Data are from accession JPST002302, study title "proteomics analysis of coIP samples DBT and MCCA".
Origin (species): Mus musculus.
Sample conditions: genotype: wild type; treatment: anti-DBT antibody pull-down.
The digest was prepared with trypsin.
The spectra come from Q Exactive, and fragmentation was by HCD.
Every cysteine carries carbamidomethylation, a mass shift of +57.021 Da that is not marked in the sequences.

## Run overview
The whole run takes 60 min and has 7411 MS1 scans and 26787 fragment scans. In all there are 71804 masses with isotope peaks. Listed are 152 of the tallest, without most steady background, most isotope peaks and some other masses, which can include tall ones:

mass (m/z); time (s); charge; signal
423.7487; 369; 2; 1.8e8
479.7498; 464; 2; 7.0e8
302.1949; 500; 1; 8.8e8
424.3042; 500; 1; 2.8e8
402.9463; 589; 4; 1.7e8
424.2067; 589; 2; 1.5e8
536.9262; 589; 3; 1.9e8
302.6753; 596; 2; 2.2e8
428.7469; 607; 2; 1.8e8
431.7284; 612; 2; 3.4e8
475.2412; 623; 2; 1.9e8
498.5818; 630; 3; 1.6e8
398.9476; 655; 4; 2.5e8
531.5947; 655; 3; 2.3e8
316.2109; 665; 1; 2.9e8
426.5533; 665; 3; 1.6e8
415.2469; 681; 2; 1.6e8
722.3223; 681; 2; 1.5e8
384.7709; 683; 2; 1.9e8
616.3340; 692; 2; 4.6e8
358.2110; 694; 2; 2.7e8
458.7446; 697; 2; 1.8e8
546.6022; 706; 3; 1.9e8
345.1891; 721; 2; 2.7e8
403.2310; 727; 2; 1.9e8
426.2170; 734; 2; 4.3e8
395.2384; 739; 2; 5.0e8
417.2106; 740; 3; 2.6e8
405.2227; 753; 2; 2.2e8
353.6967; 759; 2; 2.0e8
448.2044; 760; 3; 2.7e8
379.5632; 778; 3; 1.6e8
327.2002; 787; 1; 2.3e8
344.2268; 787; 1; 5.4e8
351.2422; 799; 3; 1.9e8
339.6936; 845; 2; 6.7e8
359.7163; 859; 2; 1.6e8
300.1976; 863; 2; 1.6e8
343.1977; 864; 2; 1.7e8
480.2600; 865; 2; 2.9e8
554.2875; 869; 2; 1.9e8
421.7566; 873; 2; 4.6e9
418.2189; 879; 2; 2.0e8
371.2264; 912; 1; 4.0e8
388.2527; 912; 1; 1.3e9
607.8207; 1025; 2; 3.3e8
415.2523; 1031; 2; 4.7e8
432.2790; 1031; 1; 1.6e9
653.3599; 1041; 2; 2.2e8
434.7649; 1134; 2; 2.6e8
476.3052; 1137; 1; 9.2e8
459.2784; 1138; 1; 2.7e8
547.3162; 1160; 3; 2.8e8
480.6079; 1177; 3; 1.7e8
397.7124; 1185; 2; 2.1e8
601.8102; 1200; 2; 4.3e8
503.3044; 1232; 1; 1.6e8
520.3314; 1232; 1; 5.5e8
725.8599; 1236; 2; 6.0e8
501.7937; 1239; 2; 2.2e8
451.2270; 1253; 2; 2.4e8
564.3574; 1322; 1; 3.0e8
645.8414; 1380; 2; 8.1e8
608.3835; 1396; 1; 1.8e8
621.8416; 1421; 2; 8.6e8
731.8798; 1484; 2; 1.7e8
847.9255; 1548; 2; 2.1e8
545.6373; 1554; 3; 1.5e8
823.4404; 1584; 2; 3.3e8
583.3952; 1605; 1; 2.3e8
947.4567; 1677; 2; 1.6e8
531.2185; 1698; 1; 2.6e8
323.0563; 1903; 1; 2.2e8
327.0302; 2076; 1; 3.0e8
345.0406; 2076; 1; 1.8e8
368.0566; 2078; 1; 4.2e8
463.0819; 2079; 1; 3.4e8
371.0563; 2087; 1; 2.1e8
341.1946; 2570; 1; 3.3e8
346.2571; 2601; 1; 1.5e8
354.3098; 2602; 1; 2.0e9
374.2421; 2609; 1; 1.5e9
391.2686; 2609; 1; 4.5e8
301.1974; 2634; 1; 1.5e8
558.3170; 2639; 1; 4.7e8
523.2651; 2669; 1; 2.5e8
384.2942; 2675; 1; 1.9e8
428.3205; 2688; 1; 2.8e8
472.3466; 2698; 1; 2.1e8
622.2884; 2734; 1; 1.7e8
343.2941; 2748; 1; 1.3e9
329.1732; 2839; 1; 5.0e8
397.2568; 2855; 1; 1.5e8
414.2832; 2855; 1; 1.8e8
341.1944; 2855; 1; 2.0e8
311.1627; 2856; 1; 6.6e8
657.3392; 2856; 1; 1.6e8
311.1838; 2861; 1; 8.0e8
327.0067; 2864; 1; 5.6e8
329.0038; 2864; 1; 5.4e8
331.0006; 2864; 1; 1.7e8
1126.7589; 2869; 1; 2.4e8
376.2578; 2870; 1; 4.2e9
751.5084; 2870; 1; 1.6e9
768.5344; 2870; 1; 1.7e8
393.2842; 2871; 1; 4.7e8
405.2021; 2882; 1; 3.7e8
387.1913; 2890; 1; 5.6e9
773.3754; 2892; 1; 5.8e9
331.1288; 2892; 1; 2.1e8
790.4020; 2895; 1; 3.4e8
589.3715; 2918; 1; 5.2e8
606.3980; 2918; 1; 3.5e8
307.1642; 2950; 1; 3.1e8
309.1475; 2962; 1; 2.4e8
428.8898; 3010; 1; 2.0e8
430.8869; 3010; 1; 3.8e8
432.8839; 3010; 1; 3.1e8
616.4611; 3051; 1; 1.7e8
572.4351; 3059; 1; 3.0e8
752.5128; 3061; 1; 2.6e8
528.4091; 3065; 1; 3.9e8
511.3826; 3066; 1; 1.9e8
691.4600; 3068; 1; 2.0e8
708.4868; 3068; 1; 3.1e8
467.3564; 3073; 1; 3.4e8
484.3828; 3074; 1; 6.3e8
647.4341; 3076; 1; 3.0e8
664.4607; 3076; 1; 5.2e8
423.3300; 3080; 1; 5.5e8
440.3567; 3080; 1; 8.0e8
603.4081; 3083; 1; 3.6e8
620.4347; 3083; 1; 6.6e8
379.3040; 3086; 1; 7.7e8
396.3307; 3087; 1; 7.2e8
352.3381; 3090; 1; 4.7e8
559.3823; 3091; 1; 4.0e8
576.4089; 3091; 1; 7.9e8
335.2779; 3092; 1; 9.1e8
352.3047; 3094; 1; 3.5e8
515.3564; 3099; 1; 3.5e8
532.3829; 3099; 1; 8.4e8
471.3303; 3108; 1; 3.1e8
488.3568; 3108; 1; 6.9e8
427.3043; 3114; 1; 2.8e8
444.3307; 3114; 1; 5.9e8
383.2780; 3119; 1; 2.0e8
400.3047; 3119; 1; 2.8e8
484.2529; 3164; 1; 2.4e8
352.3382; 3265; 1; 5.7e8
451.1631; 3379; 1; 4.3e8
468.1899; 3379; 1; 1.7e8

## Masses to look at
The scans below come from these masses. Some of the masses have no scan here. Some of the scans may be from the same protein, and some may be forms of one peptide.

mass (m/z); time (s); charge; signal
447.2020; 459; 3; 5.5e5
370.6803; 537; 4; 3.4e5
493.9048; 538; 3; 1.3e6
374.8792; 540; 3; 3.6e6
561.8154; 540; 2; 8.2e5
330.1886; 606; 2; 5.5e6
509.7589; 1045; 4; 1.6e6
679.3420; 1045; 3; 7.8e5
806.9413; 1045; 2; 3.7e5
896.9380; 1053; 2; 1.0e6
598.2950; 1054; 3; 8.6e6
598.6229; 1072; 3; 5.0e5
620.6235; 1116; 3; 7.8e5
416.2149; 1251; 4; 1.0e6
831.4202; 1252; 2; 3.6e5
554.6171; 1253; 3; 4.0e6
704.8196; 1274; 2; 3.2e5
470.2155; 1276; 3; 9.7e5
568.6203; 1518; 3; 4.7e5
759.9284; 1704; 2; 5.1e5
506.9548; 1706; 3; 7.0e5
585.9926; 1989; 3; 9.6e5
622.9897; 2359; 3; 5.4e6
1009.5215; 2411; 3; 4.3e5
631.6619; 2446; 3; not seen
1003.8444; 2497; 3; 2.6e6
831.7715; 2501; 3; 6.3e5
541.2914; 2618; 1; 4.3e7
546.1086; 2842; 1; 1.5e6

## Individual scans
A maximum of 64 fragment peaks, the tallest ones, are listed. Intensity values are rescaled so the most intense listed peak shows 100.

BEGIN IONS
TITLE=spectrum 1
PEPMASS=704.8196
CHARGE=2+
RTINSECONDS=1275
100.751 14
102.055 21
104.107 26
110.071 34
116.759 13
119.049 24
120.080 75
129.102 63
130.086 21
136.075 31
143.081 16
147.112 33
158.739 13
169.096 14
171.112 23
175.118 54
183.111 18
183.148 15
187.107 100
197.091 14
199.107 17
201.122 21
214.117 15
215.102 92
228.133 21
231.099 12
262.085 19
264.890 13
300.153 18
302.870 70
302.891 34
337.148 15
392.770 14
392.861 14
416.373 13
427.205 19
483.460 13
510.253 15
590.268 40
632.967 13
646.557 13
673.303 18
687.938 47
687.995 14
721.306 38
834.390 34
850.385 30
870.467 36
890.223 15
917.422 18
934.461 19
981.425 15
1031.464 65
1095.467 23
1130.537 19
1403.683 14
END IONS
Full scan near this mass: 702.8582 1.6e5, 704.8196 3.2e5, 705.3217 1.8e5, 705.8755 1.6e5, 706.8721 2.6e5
Ranking:
  DVVNM[Oxidation]LMYHDR: secure
Matched peaks:
imm. H: 110.071
imm. Y: 136.075
y1: 175.118
a2: 187.107
b2-H2O: 197.091
b2: 215.102
y3: 427.205
y4: 590.268
y5: 721.306
y6: 834.390
y7-CH4SO: 917.422
y7: 981.425
y8-CH4SO: 1031.464
y8: 1095.467
y9-CH4SO: 1130.537

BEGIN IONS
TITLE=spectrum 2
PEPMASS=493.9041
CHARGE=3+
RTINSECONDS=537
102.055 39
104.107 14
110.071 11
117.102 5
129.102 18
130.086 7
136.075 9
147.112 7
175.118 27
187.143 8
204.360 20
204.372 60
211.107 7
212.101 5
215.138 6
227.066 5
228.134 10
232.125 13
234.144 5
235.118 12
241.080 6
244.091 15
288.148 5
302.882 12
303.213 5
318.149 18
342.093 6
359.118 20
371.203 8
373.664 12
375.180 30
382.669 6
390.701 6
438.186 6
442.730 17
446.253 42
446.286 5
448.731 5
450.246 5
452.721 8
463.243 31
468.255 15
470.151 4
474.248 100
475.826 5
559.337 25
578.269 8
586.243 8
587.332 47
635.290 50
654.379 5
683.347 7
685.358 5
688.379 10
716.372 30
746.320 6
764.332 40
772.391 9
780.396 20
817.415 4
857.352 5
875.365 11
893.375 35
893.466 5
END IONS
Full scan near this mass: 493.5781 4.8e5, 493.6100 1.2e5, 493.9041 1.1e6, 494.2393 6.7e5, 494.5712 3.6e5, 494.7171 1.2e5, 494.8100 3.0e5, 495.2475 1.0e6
Ranking:
  RMSVIEEGDCKR: secure
Matched peaks:
imm. E: 102.055
y1: 175.118
y3++: 232.125
b2: 288.148
y2: 303.213
y5++: 318.149
y6-H2O++: 373.664
b3: 375.180
y6++: 382.669
y7-H2O++: 438.186
a4: 446.253
y3: 463.243
b4: 474.248
a5: 559.337
y4: 578.269
b5: 587.332
y5: 635.290
a6: 688.379
b6: 716.372
y6-H2O: 746.320
y6: 764.332
y7-H2O: 875.365
y7: 893.375

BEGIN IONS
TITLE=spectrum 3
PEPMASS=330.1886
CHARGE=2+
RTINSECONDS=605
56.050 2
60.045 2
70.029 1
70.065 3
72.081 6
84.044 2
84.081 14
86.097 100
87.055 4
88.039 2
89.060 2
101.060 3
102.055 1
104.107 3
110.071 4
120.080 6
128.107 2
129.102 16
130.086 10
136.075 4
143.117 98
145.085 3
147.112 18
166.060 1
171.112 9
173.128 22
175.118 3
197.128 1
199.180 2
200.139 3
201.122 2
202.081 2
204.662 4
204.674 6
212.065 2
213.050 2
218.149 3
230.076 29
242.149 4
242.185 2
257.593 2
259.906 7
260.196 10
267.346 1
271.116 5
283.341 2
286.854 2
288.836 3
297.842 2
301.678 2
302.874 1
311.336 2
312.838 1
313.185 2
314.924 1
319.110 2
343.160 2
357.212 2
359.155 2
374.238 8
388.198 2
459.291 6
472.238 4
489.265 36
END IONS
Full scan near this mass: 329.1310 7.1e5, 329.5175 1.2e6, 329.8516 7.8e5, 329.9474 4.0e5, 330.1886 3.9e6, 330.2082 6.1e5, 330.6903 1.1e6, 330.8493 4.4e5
Ranking:
  GLDLGGK: outside chance
  IGGSPTK: outside chance
Matched peaks (top candidate):
imm. K-NH3: 84.081
imm. L/I: 86.097
imm. D: 88.039
y1-H2O: 129.102
y1-NH3: 130.086
a2: 143.117
y1: 147.112
b2: 171.112
y6++: 301.678
internal DLGG: 343.160
y4-NH3: 357.212
y4: 374.238
y5-NH3: 472.238
y5: 489.265

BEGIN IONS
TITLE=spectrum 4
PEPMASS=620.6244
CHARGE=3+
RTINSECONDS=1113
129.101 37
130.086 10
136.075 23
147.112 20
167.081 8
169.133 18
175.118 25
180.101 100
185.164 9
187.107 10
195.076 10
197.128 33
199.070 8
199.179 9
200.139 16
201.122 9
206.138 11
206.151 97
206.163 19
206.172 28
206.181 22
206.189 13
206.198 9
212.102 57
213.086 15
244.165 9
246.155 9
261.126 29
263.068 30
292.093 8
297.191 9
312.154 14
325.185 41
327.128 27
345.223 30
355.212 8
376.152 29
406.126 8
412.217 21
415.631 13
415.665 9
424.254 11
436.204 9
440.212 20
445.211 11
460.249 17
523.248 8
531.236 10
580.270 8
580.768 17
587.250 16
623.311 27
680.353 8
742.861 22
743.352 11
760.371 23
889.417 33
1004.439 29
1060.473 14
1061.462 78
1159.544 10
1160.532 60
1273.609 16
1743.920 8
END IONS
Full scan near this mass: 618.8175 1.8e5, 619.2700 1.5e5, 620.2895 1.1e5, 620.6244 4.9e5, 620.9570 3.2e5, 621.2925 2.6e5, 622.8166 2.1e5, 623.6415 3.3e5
Ranking:
  IM[Oxidation]DPNIVGN[Deamidated]EHYDVAR: secure
Matched peaks:
imm. Y: 136.075
y1: 175.118
b2-CH4SO: 197.128
y2: 246.155
b2: 261.126
b3-CH4SO: 312.154
internal PNI: 325.185
internal DPN: 327.128
y3: 345.223
b3: 376.152
internal PNIV: 424.254
y7-H2O++: 436.204
internal DPNI: 440.212
y7++: 445.211
y4: 460.249
b5-CH4SO: 523.248
y9++: 531.236
y10++: 580.768
b5: 587.250
y5: 623.311
y13++: 742.861
y6-NH3: 743.352
y6: 760.371
y7: 889.417
y8: 1004.439
y9: 1061.462
y10: 1160.532
y11: 1273.609

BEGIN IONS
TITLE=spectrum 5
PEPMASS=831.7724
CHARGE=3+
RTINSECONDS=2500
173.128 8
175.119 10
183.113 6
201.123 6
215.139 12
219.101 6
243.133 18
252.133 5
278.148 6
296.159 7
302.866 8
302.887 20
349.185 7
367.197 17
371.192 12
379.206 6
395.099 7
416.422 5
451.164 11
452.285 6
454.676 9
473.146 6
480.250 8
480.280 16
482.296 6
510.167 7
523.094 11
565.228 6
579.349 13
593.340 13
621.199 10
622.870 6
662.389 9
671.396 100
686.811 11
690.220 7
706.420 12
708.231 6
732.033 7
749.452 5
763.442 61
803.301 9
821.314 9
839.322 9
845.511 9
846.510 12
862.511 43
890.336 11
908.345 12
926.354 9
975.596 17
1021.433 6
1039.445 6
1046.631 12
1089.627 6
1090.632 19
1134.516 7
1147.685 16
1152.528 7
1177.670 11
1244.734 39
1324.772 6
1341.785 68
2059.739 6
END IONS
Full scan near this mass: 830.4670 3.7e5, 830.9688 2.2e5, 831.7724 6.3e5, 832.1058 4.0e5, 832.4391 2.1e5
Ranking:
  ESM[Oxidation]QM[Oxidation]SLSLLPPTALVGLITFGR: secure
Matched peaks:
internal SL-CO: 173.128
y1: 175.119
internal SL-H2O: 183.113
internal SL: 201.123
internal IT: 215.139
internal PPT-H2O: 278.148
internal PPT: 296.159
internal PPTA: 367.197
y3: 379.206
y4: 480.250
internal PPTAL: 480.280
internal PTALV: 482.296
internal SM[Oxidation]QM[Oxidation]: 510.167
internal PPTALV: 579.349
y5: 593.340
b5-H2O: 621.199
y12++: 622.870
y13-H2O++: 662.389
y13++: 671.396
y6: 706.420
b6-H2O: 708.231
y7: 763.442
b7-H2O: 821.314
b7: 839.322
y8: 862.511
b8-H2O: 908.345
b8: 926.354
y9: 975.596
b9-H2O: 1021.433
b9: 1039.445
y10: 1046.631
b10-H2O: 1134.516
y11: 1147.685
b10: 1152.528
y12: 1244.734
y13-NH3: 1324.772
y13: 1341.785

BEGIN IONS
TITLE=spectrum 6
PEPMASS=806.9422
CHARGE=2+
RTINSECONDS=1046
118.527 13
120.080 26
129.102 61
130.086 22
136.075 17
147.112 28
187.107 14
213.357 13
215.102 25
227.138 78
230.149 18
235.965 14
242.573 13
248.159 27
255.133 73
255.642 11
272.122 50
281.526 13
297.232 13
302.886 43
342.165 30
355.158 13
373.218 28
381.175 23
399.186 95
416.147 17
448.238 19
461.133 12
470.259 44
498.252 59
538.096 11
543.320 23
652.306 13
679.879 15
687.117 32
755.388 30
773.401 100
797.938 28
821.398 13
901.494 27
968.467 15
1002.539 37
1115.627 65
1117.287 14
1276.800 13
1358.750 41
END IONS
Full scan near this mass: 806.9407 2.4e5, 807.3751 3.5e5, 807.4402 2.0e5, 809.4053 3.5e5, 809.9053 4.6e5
Ranking:
  [Delta:H(2)C(2)]-VESGVLTKPVEAETK: probable
Matched peaks:
y1-H2O: 129.102
y1-NH3: 130.086
y1: 147.112
a2: 227.138
y2-H2O: 230.149
y2: 248.159
b2: 255.133
b3: 342.165
b4-H2O: 381.175
b4: 399.186
y4: 448.238
a5: 470.259
b5: 498.252
y13++: 679.879
y7-H2O: 755.388
y7: 773.401
prec-H2O++: 797.938
y8: 901.494
y9: 1002.539
y10: 1115.627
y13: 1358.750

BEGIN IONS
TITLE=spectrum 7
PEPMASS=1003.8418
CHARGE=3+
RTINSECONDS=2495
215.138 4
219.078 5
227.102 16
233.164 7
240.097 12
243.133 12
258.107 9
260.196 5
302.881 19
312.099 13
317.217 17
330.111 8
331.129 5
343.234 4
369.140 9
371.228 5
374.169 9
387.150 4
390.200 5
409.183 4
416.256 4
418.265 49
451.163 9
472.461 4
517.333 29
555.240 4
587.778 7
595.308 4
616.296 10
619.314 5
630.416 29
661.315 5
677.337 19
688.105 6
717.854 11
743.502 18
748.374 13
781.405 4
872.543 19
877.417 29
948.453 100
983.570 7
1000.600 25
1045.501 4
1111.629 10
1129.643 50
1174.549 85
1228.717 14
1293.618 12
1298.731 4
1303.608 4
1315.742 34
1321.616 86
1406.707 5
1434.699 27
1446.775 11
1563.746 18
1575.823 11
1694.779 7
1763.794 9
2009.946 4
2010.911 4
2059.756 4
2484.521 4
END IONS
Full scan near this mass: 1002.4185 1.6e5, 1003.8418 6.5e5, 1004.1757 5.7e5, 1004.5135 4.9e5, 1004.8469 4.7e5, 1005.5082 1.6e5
Ranking:
  [Gln->pyro-Glu]-QFAPIHAEAPEFIEMSVEQEILVTGIK: secure
Matched peaks:
internal IE-CO: 215.138
internal MS: 219.078
internal PE: 227.102
internal EQ-H2O: 240.097
internal IE: 243.133
internal EQ: 258.107
y2: 260.196
y3: 317.217
internal EQE-H2O: 369.140
internal LVTG: 371.228
internal PEF: 374.169
internal EQE: 387.150
internal EFI: 390.200
b4-H2O: 409.183
y4: 418.265
y5: 517.333
b11++: 587.778
internal PEFIE: 616.296
internal PIHAEA: 619.314
y6: 630.416
b12++: 661.315
b6: 677.337
b13++: 717.854
y7: 743.502
b7: 748.374
y8: 872.543
b8: 877.417
b9: 948.453
y9-NH3: 983.570
y9: 1000.600
b10: 1045.501
y10-H2O: 1111.629
y10: 1129.643
b11: 1174.549
y11: 1228.717
a12: 1293.618
b12-H2O: 1303.608
y12: 1315.742
b12: 1321.616
a13: 1406.707
b13: 1434.699
y13: 1446.775
b14: 1563.746
y14: 1575.823
b15: 1694.779
b16-H2O: 1763.794

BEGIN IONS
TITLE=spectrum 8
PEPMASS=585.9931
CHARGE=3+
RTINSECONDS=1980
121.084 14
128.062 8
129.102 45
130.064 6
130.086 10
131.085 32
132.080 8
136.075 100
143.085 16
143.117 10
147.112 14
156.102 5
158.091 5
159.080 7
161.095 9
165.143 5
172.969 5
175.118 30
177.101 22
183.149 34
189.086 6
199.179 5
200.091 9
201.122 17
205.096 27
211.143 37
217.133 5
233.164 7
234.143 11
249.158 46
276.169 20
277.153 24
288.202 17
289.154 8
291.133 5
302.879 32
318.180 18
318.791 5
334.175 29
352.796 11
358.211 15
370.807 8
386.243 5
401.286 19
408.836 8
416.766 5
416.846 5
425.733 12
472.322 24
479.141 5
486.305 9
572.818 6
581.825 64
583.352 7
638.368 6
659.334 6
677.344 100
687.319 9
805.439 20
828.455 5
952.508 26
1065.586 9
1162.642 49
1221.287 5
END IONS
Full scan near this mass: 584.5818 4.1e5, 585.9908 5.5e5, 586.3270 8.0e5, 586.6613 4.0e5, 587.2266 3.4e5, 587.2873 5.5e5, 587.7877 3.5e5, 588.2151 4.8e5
Ranking:
  FGLYLPLFKPSASTSK: secure
Matched peaks:
y1-H2O: 129.102
y1-NH3: 130.086
imm. Y: 136.075
y1: 147.112
a2: 177.101
internal LP-CO: 183.149
internal ST: 189.086
b2: 205.096
internal LP: 211.143
y2: 234.143
internal LY-CO: 249.158
internal FK: 276.169
internal LY: 277.153
b3: 318.180
internal GLY: 334.175
internal PLF: 358.211
internal PLFK: 486.305
y11-H2O++: 572.818
y11++: 581.825
y12++: 638.368
y7-H2O: 659.334
y7: 677.344
y8: 805.439
y9: 952.508
y10: 1065.586
y11: 1162.642

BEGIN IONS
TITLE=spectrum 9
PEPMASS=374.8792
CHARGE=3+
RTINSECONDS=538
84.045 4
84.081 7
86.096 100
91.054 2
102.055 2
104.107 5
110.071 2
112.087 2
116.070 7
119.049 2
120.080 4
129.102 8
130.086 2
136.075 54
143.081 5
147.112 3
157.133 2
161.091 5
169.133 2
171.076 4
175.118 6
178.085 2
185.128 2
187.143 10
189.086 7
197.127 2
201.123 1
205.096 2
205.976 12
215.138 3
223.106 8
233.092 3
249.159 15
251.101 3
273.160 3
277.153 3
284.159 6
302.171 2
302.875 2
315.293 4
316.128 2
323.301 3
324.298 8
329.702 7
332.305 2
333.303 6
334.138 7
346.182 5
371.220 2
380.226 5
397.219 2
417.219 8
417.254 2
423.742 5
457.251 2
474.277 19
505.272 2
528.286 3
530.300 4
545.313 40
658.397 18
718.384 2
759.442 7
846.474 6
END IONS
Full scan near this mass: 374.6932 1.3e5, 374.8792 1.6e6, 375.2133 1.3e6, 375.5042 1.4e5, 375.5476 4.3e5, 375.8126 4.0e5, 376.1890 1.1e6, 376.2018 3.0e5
Ranking:
  IYSTLAGNRK: secure
Matched peaks:
imm. K-NH3: 84.081
imm. L/I: 86.096
imm. R-NH3: 112.087
y1-H2O: 129.102
y1-NH3: 130.086
imm. Y: 136.075
y1: 147.112
internal LA-CO: 157.133
internal ST-CO: 161.091
internal ST-H2O: 171.076
internal LA: 185.128
internal TL-CO: 187.143
internal ST: 189.086
internal TL-H2O: 197.127
internal TL: 215.138
internal YS-CO: 223.106
internal YS-H2O: 233.092
a2: 249.159
internal YS: 251.101
y5++: 273.160
b2: 277.153
internal STL-H2O: 284.159
internal STL: 302.171
y6++: 329.702
y7-H2O++: 371.220
y7++: 380.226
y3: 417.254
y8++: 423.742
y4-NH3: 457.251
y4: 474.277
y9++: 505.272
y5-NH3: 528.286
y5: 545.313
y6: 658.397
y7: 759.442
y8: 846.474

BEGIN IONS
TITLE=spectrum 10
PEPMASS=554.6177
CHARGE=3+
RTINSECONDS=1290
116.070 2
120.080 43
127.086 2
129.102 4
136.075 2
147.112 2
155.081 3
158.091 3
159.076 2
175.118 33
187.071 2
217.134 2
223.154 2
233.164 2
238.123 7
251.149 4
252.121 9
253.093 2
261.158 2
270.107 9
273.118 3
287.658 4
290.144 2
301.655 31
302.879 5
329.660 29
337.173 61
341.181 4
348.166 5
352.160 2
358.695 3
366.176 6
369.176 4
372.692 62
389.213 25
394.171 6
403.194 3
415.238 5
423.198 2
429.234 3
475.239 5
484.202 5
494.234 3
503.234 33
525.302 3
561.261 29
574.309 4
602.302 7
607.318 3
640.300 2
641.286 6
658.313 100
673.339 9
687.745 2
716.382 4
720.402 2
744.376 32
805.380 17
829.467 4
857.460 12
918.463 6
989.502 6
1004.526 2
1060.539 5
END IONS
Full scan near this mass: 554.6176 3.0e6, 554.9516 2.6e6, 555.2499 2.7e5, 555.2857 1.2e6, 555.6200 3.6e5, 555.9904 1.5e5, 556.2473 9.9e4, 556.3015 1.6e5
Ranking:
  HLDHVAALFPGDVDR: secure
Matched peaks:
imm. F: 120.080
internal PG-CO: 127.086
internal PG: 155.081
y1-NH3: 158.091
y1: 175.118
a2: 223.154
internal LF-CO: 233.164
b2: 251.149
b4++: 252.121
internal DH: 253.093
internal LF: 261.158
internal PGD: 270.107
y2-NH3: 273.118
y2: 290.144
b5++: 301.655
y6++: 329.660
b6++: 337.173
b3-H2O: 348.166
internal DHV: 352.160
b3: 366.176
internal PGDV: 369.176
b7++: 372.692
y3: 389.213
y7++: 403.194
internal DHVA: 423.198
b8++: 429.234
a4: 475.239
internal PGDVD: 484.202
b4: 503.234
y5: 561.261
a5: 574.309
b5: 602.302
y6-H2O: 640.300
y6-NH3: 641.286
y6: 658.313
b6: 673.339
a7: 716.382
b7: 744.376
y7: 805.380
a8: 829.467
b8: 857.460
y8: 918.463
y9: 989.502
b9: 1004.526
y10: 1060.539

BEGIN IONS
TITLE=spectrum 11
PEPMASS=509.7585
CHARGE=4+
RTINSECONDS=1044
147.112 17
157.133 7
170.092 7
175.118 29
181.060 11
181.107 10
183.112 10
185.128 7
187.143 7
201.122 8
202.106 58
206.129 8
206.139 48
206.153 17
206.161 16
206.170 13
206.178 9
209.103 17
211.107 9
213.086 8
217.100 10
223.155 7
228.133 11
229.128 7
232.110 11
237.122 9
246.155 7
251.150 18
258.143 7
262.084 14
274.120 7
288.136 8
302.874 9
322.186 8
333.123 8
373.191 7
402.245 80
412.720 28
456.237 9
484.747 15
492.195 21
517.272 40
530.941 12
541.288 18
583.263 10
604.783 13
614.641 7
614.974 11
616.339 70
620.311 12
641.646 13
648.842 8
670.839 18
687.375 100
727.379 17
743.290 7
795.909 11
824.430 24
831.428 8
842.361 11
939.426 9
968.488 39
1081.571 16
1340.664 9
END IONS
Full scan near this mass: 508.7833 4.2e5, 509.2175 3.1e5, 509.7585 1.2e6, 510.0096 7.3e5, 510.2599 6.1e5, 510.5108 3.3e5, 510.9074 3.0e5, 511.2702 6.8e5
Ranking:
  INM[Oxidation]AHLCVIGSHAVN[Deamidated]GVAR: secure
Matched peaks:
y1: 175.118
internal AH-CO: 181.107
internal AH: 209.103
b2-NH3: 211.107
internal HL-CO: 223.155
b2: 228.133
y2-NH3: 229.128
y2: 246.155
internal HL: 251.150
internal IGS: 258.143
internal NM[Oxidation]: 262.084
internal LC: 274.120
internal AHL: 322.186
internal NM[Oxidation]A: 333.123
internal LCV: 373.191
y4: 402.245
y8++: 412.720
y9++: 456.237
y10++: 484.747
y5: 517.272
y15+++: 530.941
y11++: 541.288
b5: 583.263
y6: 616.339
y18+++: 641.646
y13++: 670.839
y7: 687.375
y14++: 727.379
y15++: 795.909
y8: 824.430
y16++: 831.428
y10: 968.488
y11: 1081.571
y13: 1340.664

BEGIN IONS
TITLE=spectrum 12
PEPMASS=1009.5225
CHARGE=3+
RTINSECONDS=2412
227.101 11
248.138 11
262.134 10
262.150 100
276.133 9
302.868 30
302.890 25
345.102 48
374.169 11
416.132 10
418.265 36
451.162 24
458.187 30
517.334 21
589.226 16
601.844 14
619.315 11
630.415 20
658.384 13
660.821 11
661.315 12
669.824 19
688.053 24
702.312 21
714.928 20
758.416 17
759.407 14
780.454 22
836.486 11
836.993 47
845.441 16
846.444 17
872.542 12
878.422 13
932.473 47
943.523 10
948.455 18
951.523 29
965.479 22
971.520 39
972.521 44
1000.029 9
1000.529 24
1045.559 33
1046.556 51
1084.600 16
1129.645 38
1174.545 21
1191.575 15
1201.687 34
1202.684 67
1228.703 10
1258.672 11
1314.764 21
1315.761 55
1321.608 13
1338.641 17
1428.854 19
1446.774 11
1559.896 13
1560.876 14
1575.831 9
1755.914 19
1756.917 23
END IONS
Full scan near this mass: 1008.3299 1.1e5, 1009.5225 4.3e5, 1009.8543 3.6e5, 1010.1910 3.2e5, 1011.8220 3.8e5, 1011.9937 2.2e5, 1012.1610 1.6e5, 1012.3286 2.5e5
Compared with scan 7, this peptide measures about 17.04 Da heavier. Recurring here: scan 7's y4, y5, y6, y8, y10, y11, y13 and y14. Shifted by that mass, divided by the ion's charge: scan 7's b9 to 965.479, b11 to 1191.575, b12 to 1338.641, b12++ to 669.824.
Ranking:
  QFAPIHAEAPEFIEMSVEQEILVTGIK: secure
Matched peaks:
a2: 248.138
b2: 276.133
internal PEF: 374.169
y4: 418.265
y5: 517.334
internal PIHAEA: 619.315
y6: 630.415
b12-H2O++: 660.821
b12-NH3++: 661.315
b12++: 669.824
y8: 872.542
b9-NH3: 948.455
b9: 965.479
y10: 1129.645
b11-NH3: 1174.545
b11: 1191.575
y11: 1228.703
b12-NH3: 1321.608
b12: 1338.641
y13: 1446.774
y14: 1575.831

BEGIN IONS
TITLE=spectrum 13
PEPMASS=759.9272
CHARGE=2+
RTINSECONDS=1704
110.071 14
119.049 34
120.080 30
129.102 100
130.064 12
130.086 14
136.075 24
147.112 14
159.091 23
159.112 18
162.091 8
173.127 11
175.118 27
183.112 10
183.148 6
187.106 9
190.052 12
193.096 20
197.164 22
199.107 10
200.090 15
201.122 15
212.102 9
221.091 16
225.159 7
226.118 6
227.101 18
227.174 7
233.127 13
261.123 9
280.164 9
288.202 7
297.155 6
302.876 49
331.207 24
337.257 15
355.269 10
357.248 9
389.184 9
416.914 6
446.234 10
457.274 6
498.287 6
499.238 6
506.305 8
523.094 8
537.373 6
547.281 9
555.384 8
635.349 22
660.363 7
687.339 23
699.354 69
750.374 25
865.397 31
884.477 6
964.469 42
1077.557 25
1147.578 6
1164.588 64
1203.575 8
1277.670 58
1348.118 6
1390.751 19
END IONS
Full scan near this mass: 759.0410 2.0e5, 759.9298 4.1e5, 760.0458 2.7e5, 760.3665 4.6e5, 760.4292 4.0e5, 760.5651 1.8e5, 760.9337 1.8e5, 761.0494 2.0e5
Ranking:
  KLLSLVDDEAFIR: secure
Matched peaks:
imm. F: 120.080
y1: 175.118
b2-NH3: 225.159
y2: 288.202
b3-H2O: 337.257
b3: 355.269
y4: 506.305
b5-H2O: 537.373
b5: 555.384
y5: 635.349
y6: 750.374
y7: 865.397
y8: 964.469
y9: 1077.557
y10: 1164.588
y11: 1277.670
y12: 1390.751

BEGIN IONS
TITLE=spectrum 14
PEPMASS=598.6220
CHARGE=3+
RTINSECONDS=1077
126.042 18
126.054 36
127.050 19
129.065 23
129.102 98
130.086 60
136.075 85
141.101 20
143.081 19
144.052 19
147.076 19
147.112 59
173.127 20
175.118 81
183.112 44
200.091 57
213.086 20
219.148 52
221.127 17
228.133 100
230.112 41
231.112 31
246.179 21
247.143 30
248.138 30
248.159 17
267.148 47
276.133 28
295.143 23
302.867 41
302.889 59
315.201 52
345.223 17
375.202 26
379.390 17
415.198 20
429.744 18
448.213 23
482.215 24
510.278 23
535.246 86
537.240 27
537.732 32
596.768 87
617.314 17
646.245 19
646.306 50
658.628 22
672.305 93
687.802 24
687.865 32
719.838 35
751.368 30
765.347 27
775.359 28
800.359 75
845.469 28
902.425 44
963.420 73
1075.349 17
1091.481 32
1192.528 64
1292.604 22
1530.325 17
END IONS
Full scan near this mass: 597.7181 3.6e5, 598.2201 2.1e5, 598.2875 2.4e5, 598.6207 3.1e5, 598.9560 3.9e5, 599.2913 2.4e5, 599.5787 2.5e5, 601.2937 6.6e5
Ranking:
  GAVQFVTQYQHSSGQ[Deamidated]R: probable
Matched peaks:
b2: 129.065
imm. Y: 136.075
y1: 175.118
internal FV-CO: 219.148
b3: 228.133
internal TQ: 230.112
internal FV: 247.143
internal QF-CO: 248.138
internal QF: 276.133
internal VQF: 375.202
y4: 448.213
y8++: 482.215
y5: 535.246
y9-H2O++: 537.240
y9-NH3++: 537.732
y10++: 596.768
y11++: 646.306
y6: 672.305
y12++: 719.838
y13-NH3++: 775.359
y7: 800.359
y8: 963.420
y9: 1091.481
y10: 1192.528

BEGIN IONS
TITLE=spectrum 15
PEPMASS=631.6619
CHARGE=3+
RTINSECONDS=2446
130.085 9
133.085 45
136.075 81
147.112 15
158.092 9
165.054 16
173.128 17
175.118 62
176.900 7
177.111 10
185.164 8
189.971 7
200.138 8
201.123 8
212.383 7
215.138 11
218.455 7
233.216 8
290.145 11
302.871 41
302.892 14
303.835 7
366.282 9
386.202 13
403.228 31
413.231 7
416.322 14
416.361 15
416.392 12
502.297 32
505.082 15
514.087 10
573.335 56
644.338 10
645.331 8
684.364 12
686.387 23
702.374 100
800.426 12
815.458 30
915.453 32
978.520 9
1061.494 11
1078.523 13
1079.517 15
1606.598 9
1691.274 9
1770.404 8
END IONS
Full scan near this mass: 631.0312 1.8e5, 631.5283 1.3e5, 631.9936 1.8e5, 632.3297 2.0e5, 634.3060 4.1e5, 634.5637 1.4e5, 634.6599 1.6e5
Ranking:
  [Delta:H(2)C(2)]-LKDFNVGDYIEAVLDR: favoured
Matched peaks:
imm. Y: 136.075
y1-NH3: 158.092
y1: 175.118
y2: 290.145
y3-NH3: 386.202
y3: 403.228
y4: 502.297
y5: 573.335
b5: 644.338
y6-H2O: 684.364
y6: 702.374
b7: 800.426
y7: 815.458
b8: 915.453
y8: 978.520
b9-NH3: 1061.494
b9: 1078.523
b9 isotope: 1079.517

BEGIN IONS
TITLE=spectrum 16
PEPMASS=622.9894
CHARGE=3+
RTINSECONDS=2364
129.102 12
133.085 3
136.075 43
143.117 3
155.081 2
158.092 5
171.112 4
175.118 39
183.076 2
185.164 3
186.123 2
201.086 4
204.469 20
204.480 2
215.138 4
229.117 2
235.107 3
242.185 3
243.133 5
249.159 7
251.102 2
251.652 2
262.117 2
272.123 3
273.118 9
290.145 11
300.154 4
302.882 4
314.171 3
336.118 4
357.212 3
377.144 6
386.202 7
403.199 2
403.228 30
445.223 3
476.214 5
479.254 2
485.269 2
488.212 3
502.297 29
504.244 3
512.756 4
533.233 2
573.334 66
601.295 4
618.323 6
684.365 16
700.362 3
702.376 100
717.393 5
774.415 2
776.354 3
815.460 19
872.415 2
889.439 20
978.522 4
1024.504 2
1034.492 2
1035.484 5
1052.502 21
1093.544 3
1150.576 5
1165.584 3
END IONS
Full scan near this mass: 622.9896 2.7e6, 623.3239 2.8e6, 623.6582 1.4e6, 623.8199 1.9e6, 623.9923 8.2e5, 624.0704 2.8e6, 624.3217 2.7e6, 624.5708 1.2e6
Ranking:
  LKDFNVGDYIEAVLDR: probable
  KLDFNVGDYIEAVLDR: outside chance
Matched peaks (top candidate):
imm. Y: 136.075
internal AV-CO: 143.117
y1-NH3: 158.092
internal AV: 171.112
y1: 175.118
internal EA-H2O: 183.076
internal EA: 201.086
internal IE-CO: 215.138
internal LD: 229.117
b2: 242.185
internal IE: 243.133
y4++: 251.652
internal FN: 262.117
internal VGD: 272.123
y2-NH3: 273.118
y2: 290.145
internal EAV: 300.154
internal IEA: 314.171
internal GDY: 336.118
b3: 357.212
internal DFN: 377.144
y3-NH3: 386.202
y3: 403.228
b8++: 445.223
internal DFNV: 476.214
y4-NH3: 485.269
y4: 502.297
y5: 573.334
b5-NH3: 601.295
b5: 618.323
y6-H2O: 684.365
b6-NH3: 700.362
y6: 702.376
b6: 717.393
b7: 774.415
y7: 815.460
b8-NH3: 872.415
b8: 889.439
y8: 978.522
a9: 1024.504
b9-H2O: 1034.492
b9-NH3: 1035.484
b9: 1052.502
y9: 1093.544
y10: 1150.576
b10: 1165.584

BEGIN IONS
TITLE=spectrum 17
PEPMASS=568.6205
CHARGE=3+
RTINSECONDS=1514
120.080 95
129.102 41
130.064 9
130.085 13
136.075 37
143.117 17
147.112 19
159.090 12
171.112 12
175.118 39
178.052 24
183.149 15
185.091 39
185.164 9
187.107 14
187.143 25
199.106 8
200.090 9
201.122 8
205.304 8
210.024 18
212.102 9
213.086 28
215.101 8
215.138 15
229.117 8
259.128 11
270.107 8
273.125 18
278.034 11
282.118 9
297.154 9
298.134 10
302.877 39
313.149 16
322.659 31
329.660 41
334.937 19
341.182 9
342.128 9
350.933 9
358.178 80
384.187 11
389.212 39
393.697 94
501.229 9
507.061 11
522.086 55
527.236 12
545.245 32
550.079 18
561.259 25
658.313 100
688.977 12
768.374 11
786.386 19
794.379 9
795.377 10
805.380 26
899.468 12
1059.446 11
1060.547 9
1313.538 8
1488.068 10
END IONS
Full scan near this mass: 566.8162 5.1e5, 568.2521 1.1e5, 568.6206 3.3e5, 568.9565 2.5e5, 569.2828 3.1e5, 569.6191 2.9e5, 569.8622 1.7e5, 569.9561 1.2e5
Compared with scan 10, the neutral mass is about 42.01 Da heavier. Shared peaks include that scan's y1, y3, y5, y6, y6++, y7 and y10. Moved by the same mass, divided by the ion's charge: that scan's b4 to 545.245, b4++ to 273.125, b5++ to 322.659, b6++ to 358.178, b7 to 786.386.
Ranking:
  [Acetyl]-HLDHVAALFPGDVDR: uncertain
Matched peaks:
imm. F: 120.080
internal VA-CO: 143.117
internal VA: 171.112
y1: 175.118
internal DV-CO: 187.107
internal LD-CO: 201.122
internal DV: 215.101
internal LD: 229.117
internal PGD: 270.107
b4++: 273.125
b5++: 322.659
y6++: 329.660
b6++: 358.178
y3: 389.212
b7++: 393.697
b4-H2O: 527.236
b4: 545.245
y5: 561.259
y6: 658.313
b7-H2O: 768.374
b7: 786.386
y7: 805.380
b8: 899.468
y10: 1060.547

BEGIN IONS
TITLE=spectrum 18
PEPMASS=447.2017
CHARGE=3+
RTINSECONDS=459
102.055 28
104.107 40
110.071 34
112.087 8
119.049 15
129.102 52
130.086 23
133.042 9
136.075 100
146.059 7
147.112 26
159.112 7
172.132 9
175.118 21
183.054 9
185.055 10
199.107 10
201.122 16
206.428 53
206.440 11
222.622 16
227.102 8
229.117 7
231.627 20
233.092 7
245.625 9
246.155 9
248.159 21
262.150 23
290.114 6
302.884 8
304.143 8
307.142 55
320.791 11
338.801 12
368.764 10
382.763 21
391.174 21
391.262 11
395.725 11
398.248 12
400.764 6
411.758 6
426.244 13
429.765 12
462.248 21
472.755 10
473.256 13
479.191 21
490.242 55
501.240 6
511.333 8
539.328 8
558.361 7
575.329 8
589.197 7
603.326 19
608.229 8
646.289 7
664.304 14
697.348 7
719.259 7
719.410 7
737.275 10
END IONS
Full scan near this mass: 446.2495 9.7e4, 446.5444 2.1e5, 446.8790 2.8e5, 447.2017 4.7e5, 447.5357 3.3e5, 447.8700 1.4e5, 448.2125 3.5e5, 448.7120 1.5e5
Ranking:
  RM[Oxidation]SVIEEGDCK: secure
Matched peaks:
imm. E: 102.055
imm. R-NH3: 112.087
y1-H2O: 129.102
y1-NH3: 130.086
imm. C(cam): 133.042
y1: 147.112
b4++: 245.625
y2-NH3: 290.114
b2: 304.143
y2: 307.142
b3: 391.174
b4-CH4SO: 426.244
a4: 462.248
y4: 479.191
b4: 490.242
b5-CH4SO: 539.328
a5: 575.329
b5: 603.326
y5: 608.229
y6-H2O: 719.259
y6: 737.275

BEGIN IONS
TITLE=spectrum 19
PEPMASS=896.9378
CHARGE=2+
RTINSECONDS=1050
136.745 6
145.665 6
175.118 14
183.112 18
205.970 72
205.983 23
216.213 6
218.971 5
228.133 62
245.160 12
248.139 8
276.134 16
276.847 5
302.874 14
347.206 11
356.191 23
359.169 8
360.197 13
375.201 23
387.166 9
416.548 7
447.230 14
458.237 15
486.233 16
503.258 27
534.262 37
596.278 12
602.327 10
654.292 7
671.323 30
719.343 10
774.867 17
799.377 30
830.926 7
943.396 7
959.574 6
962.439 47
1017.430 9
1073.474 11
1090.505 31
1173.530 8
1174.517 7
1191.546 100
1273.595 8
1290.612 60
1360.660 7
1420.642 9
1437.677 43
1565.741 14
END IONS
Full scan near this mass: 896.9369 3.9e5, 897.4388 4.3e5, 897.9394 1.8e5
Relative to scan 14, this peptide measures about 0.98 Da lighter. Shared peaks include that scan's b3 and y1. Moved by the same mass: that scan's y4 to 447.230, y5 to 534.262, y6 to 671.323, y7 to 799.377, y8 to 962.439.
Ranking:
  GAVQFVTQYQHSSGQR: secure
Matched peaks:
y1: 175.118
b3: 228.133
internal QF-CO: 248.139
internal QF: 276.134
b4: 356.191
y3: 360.197
internal VQF: 375.201
y4: 447.230
b5-NH3: 486.233
b5: 503.258
y5: 534.262
y10++: 596.278
b6: 602.327
y6-NH3: 654.292
y6: 671.323
y12++: 719.343
y13-NH3++: 774.867
y7: 799.377
y8: 962.439
y9-NH3: 1073.474
y9: 1090.505
y10-H2O: 1173.530
y10-NH3: 1174.517
y10: 1191.546
y11-NH3: 1273.595
y11: 1290.612
y12-NH3: 1420.642
y12: 1437.677
y13: 1565.741

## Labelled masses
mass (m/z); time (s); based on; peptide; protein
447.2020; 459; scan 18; RM[Oxidation]SVIEEGDCK; Pygb
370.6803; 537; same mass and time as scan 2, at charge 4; RMSVIEEGDCKR; Pygb
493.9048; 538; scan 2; RMSVIEEGDCKR; Pygb
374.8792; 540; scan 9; IYSTLAGNRK; Slc25a13
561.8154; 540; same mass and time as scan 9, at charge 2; IYSTLAGNRK; Slc25a13
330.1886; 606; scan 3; GLDLGGK (only a guess); -
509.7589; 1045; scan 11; INM[Oxidation]AHLCVIGSHAVN[Deamidated]GVAR; Pygb
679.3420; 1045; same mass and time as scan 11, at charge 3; INM[Oxidation]AHLCVIGSHAVN[Deamidated]GVAR; Pygb
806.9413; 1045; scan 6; [Delta:H(2)C(2)]-VESGVLTKPVEAETK; -
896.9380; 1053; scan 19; GAVQFVTQYQHSSGQR; Sec23a
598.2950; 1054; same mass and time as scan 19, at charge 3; GAVQFVTQYQHSSGQR; Sec23a
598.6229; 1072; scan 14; GAVQFVTQYQHSSGQ[Deamidated]R; Sec23a
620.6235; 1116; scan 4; IM[Oxidation]DPNIVGN[Deamidated]EHYDVAR; Atp5f1b
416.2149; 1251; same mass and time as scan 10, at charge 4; HLDHVAALFPGDVDR; Pygb
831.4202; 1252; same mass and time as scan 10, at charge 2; HLDHVAALFPGDVDR; Pygb
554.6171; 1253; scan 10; HLDHVAALFPGDVDR; Pygb
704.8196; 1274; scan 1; DVVNM[Oxidation]LMYHDR; Pygb
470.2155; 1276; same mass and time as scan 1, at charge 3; DVVNM[Oxidation]LMYHDR; Pygb
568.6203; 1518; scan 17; [Acetyl]-HLDHVAALFPGDVDR (uncertain); Pygb, if the peptide is right
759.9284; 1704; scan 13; KLLSLVDDEAFIR; Pygb
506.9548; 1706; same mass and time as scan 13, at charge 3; KLLSLVDDEAFIR; Pygb
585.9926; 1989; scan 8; FGLYLPLFKPSASTSK; Slc25a13
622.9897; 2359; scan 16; LKDFNVGDYIEAVLDR; Pygb
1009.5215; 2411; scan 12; QFAPIHAEAPEFIEMSVEQEILVTGIK; Atp5f1b
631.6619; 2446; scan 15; [Delta:H(2)C(2)]-LKDFNVGDYIEAVLDR (uncertain); Pygb, if the peptide is right
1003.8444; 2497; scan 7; [Gln->pyro-Glu]-QFAPIHAEAPEFIEMSVEQEILVTGIK; Atp5f1b
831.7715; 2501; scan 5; ESM[Oxidation]QM[Oxidation]SLSLLPPTALVGLITFGR; Sec23a
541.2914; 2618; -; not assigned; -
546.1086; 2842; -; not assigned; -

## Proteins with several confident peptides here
- Scans 1, 2, 10, 11, 13, 16 and 18: 7 peptides of Glycogen phosphorylase, brain form (Pygb, Q8CI94). These scans cover residues 255-270, 411-425, 428-458, 521-533 and 761-771 of its 843 residues. Scans 15 and 17 may belong here too.
- Scans 4, 7 and 12: 2 peptides of ATP synthase F(1) complex catalytic subunit beta, mitochondrial (Atp5f1b, P56480). These scans cover residues 162-188 and 407-422 of its 529 residues.
- Scans 5, 14 and 19: 2 peptides of Protein transport protein Sec23A (Sec23a, Q01405). These scans cover residues 149-171 and 477-492 of its 765 residues.
- Scans 8 and 9: 2 peptides of Electrogenic aspartate/glutamate antiporter SLC25A13, mitochondrial (Slc25a13, Q9QXX4). These scans cover residues 236-245 and 655-670 of its 676 residues.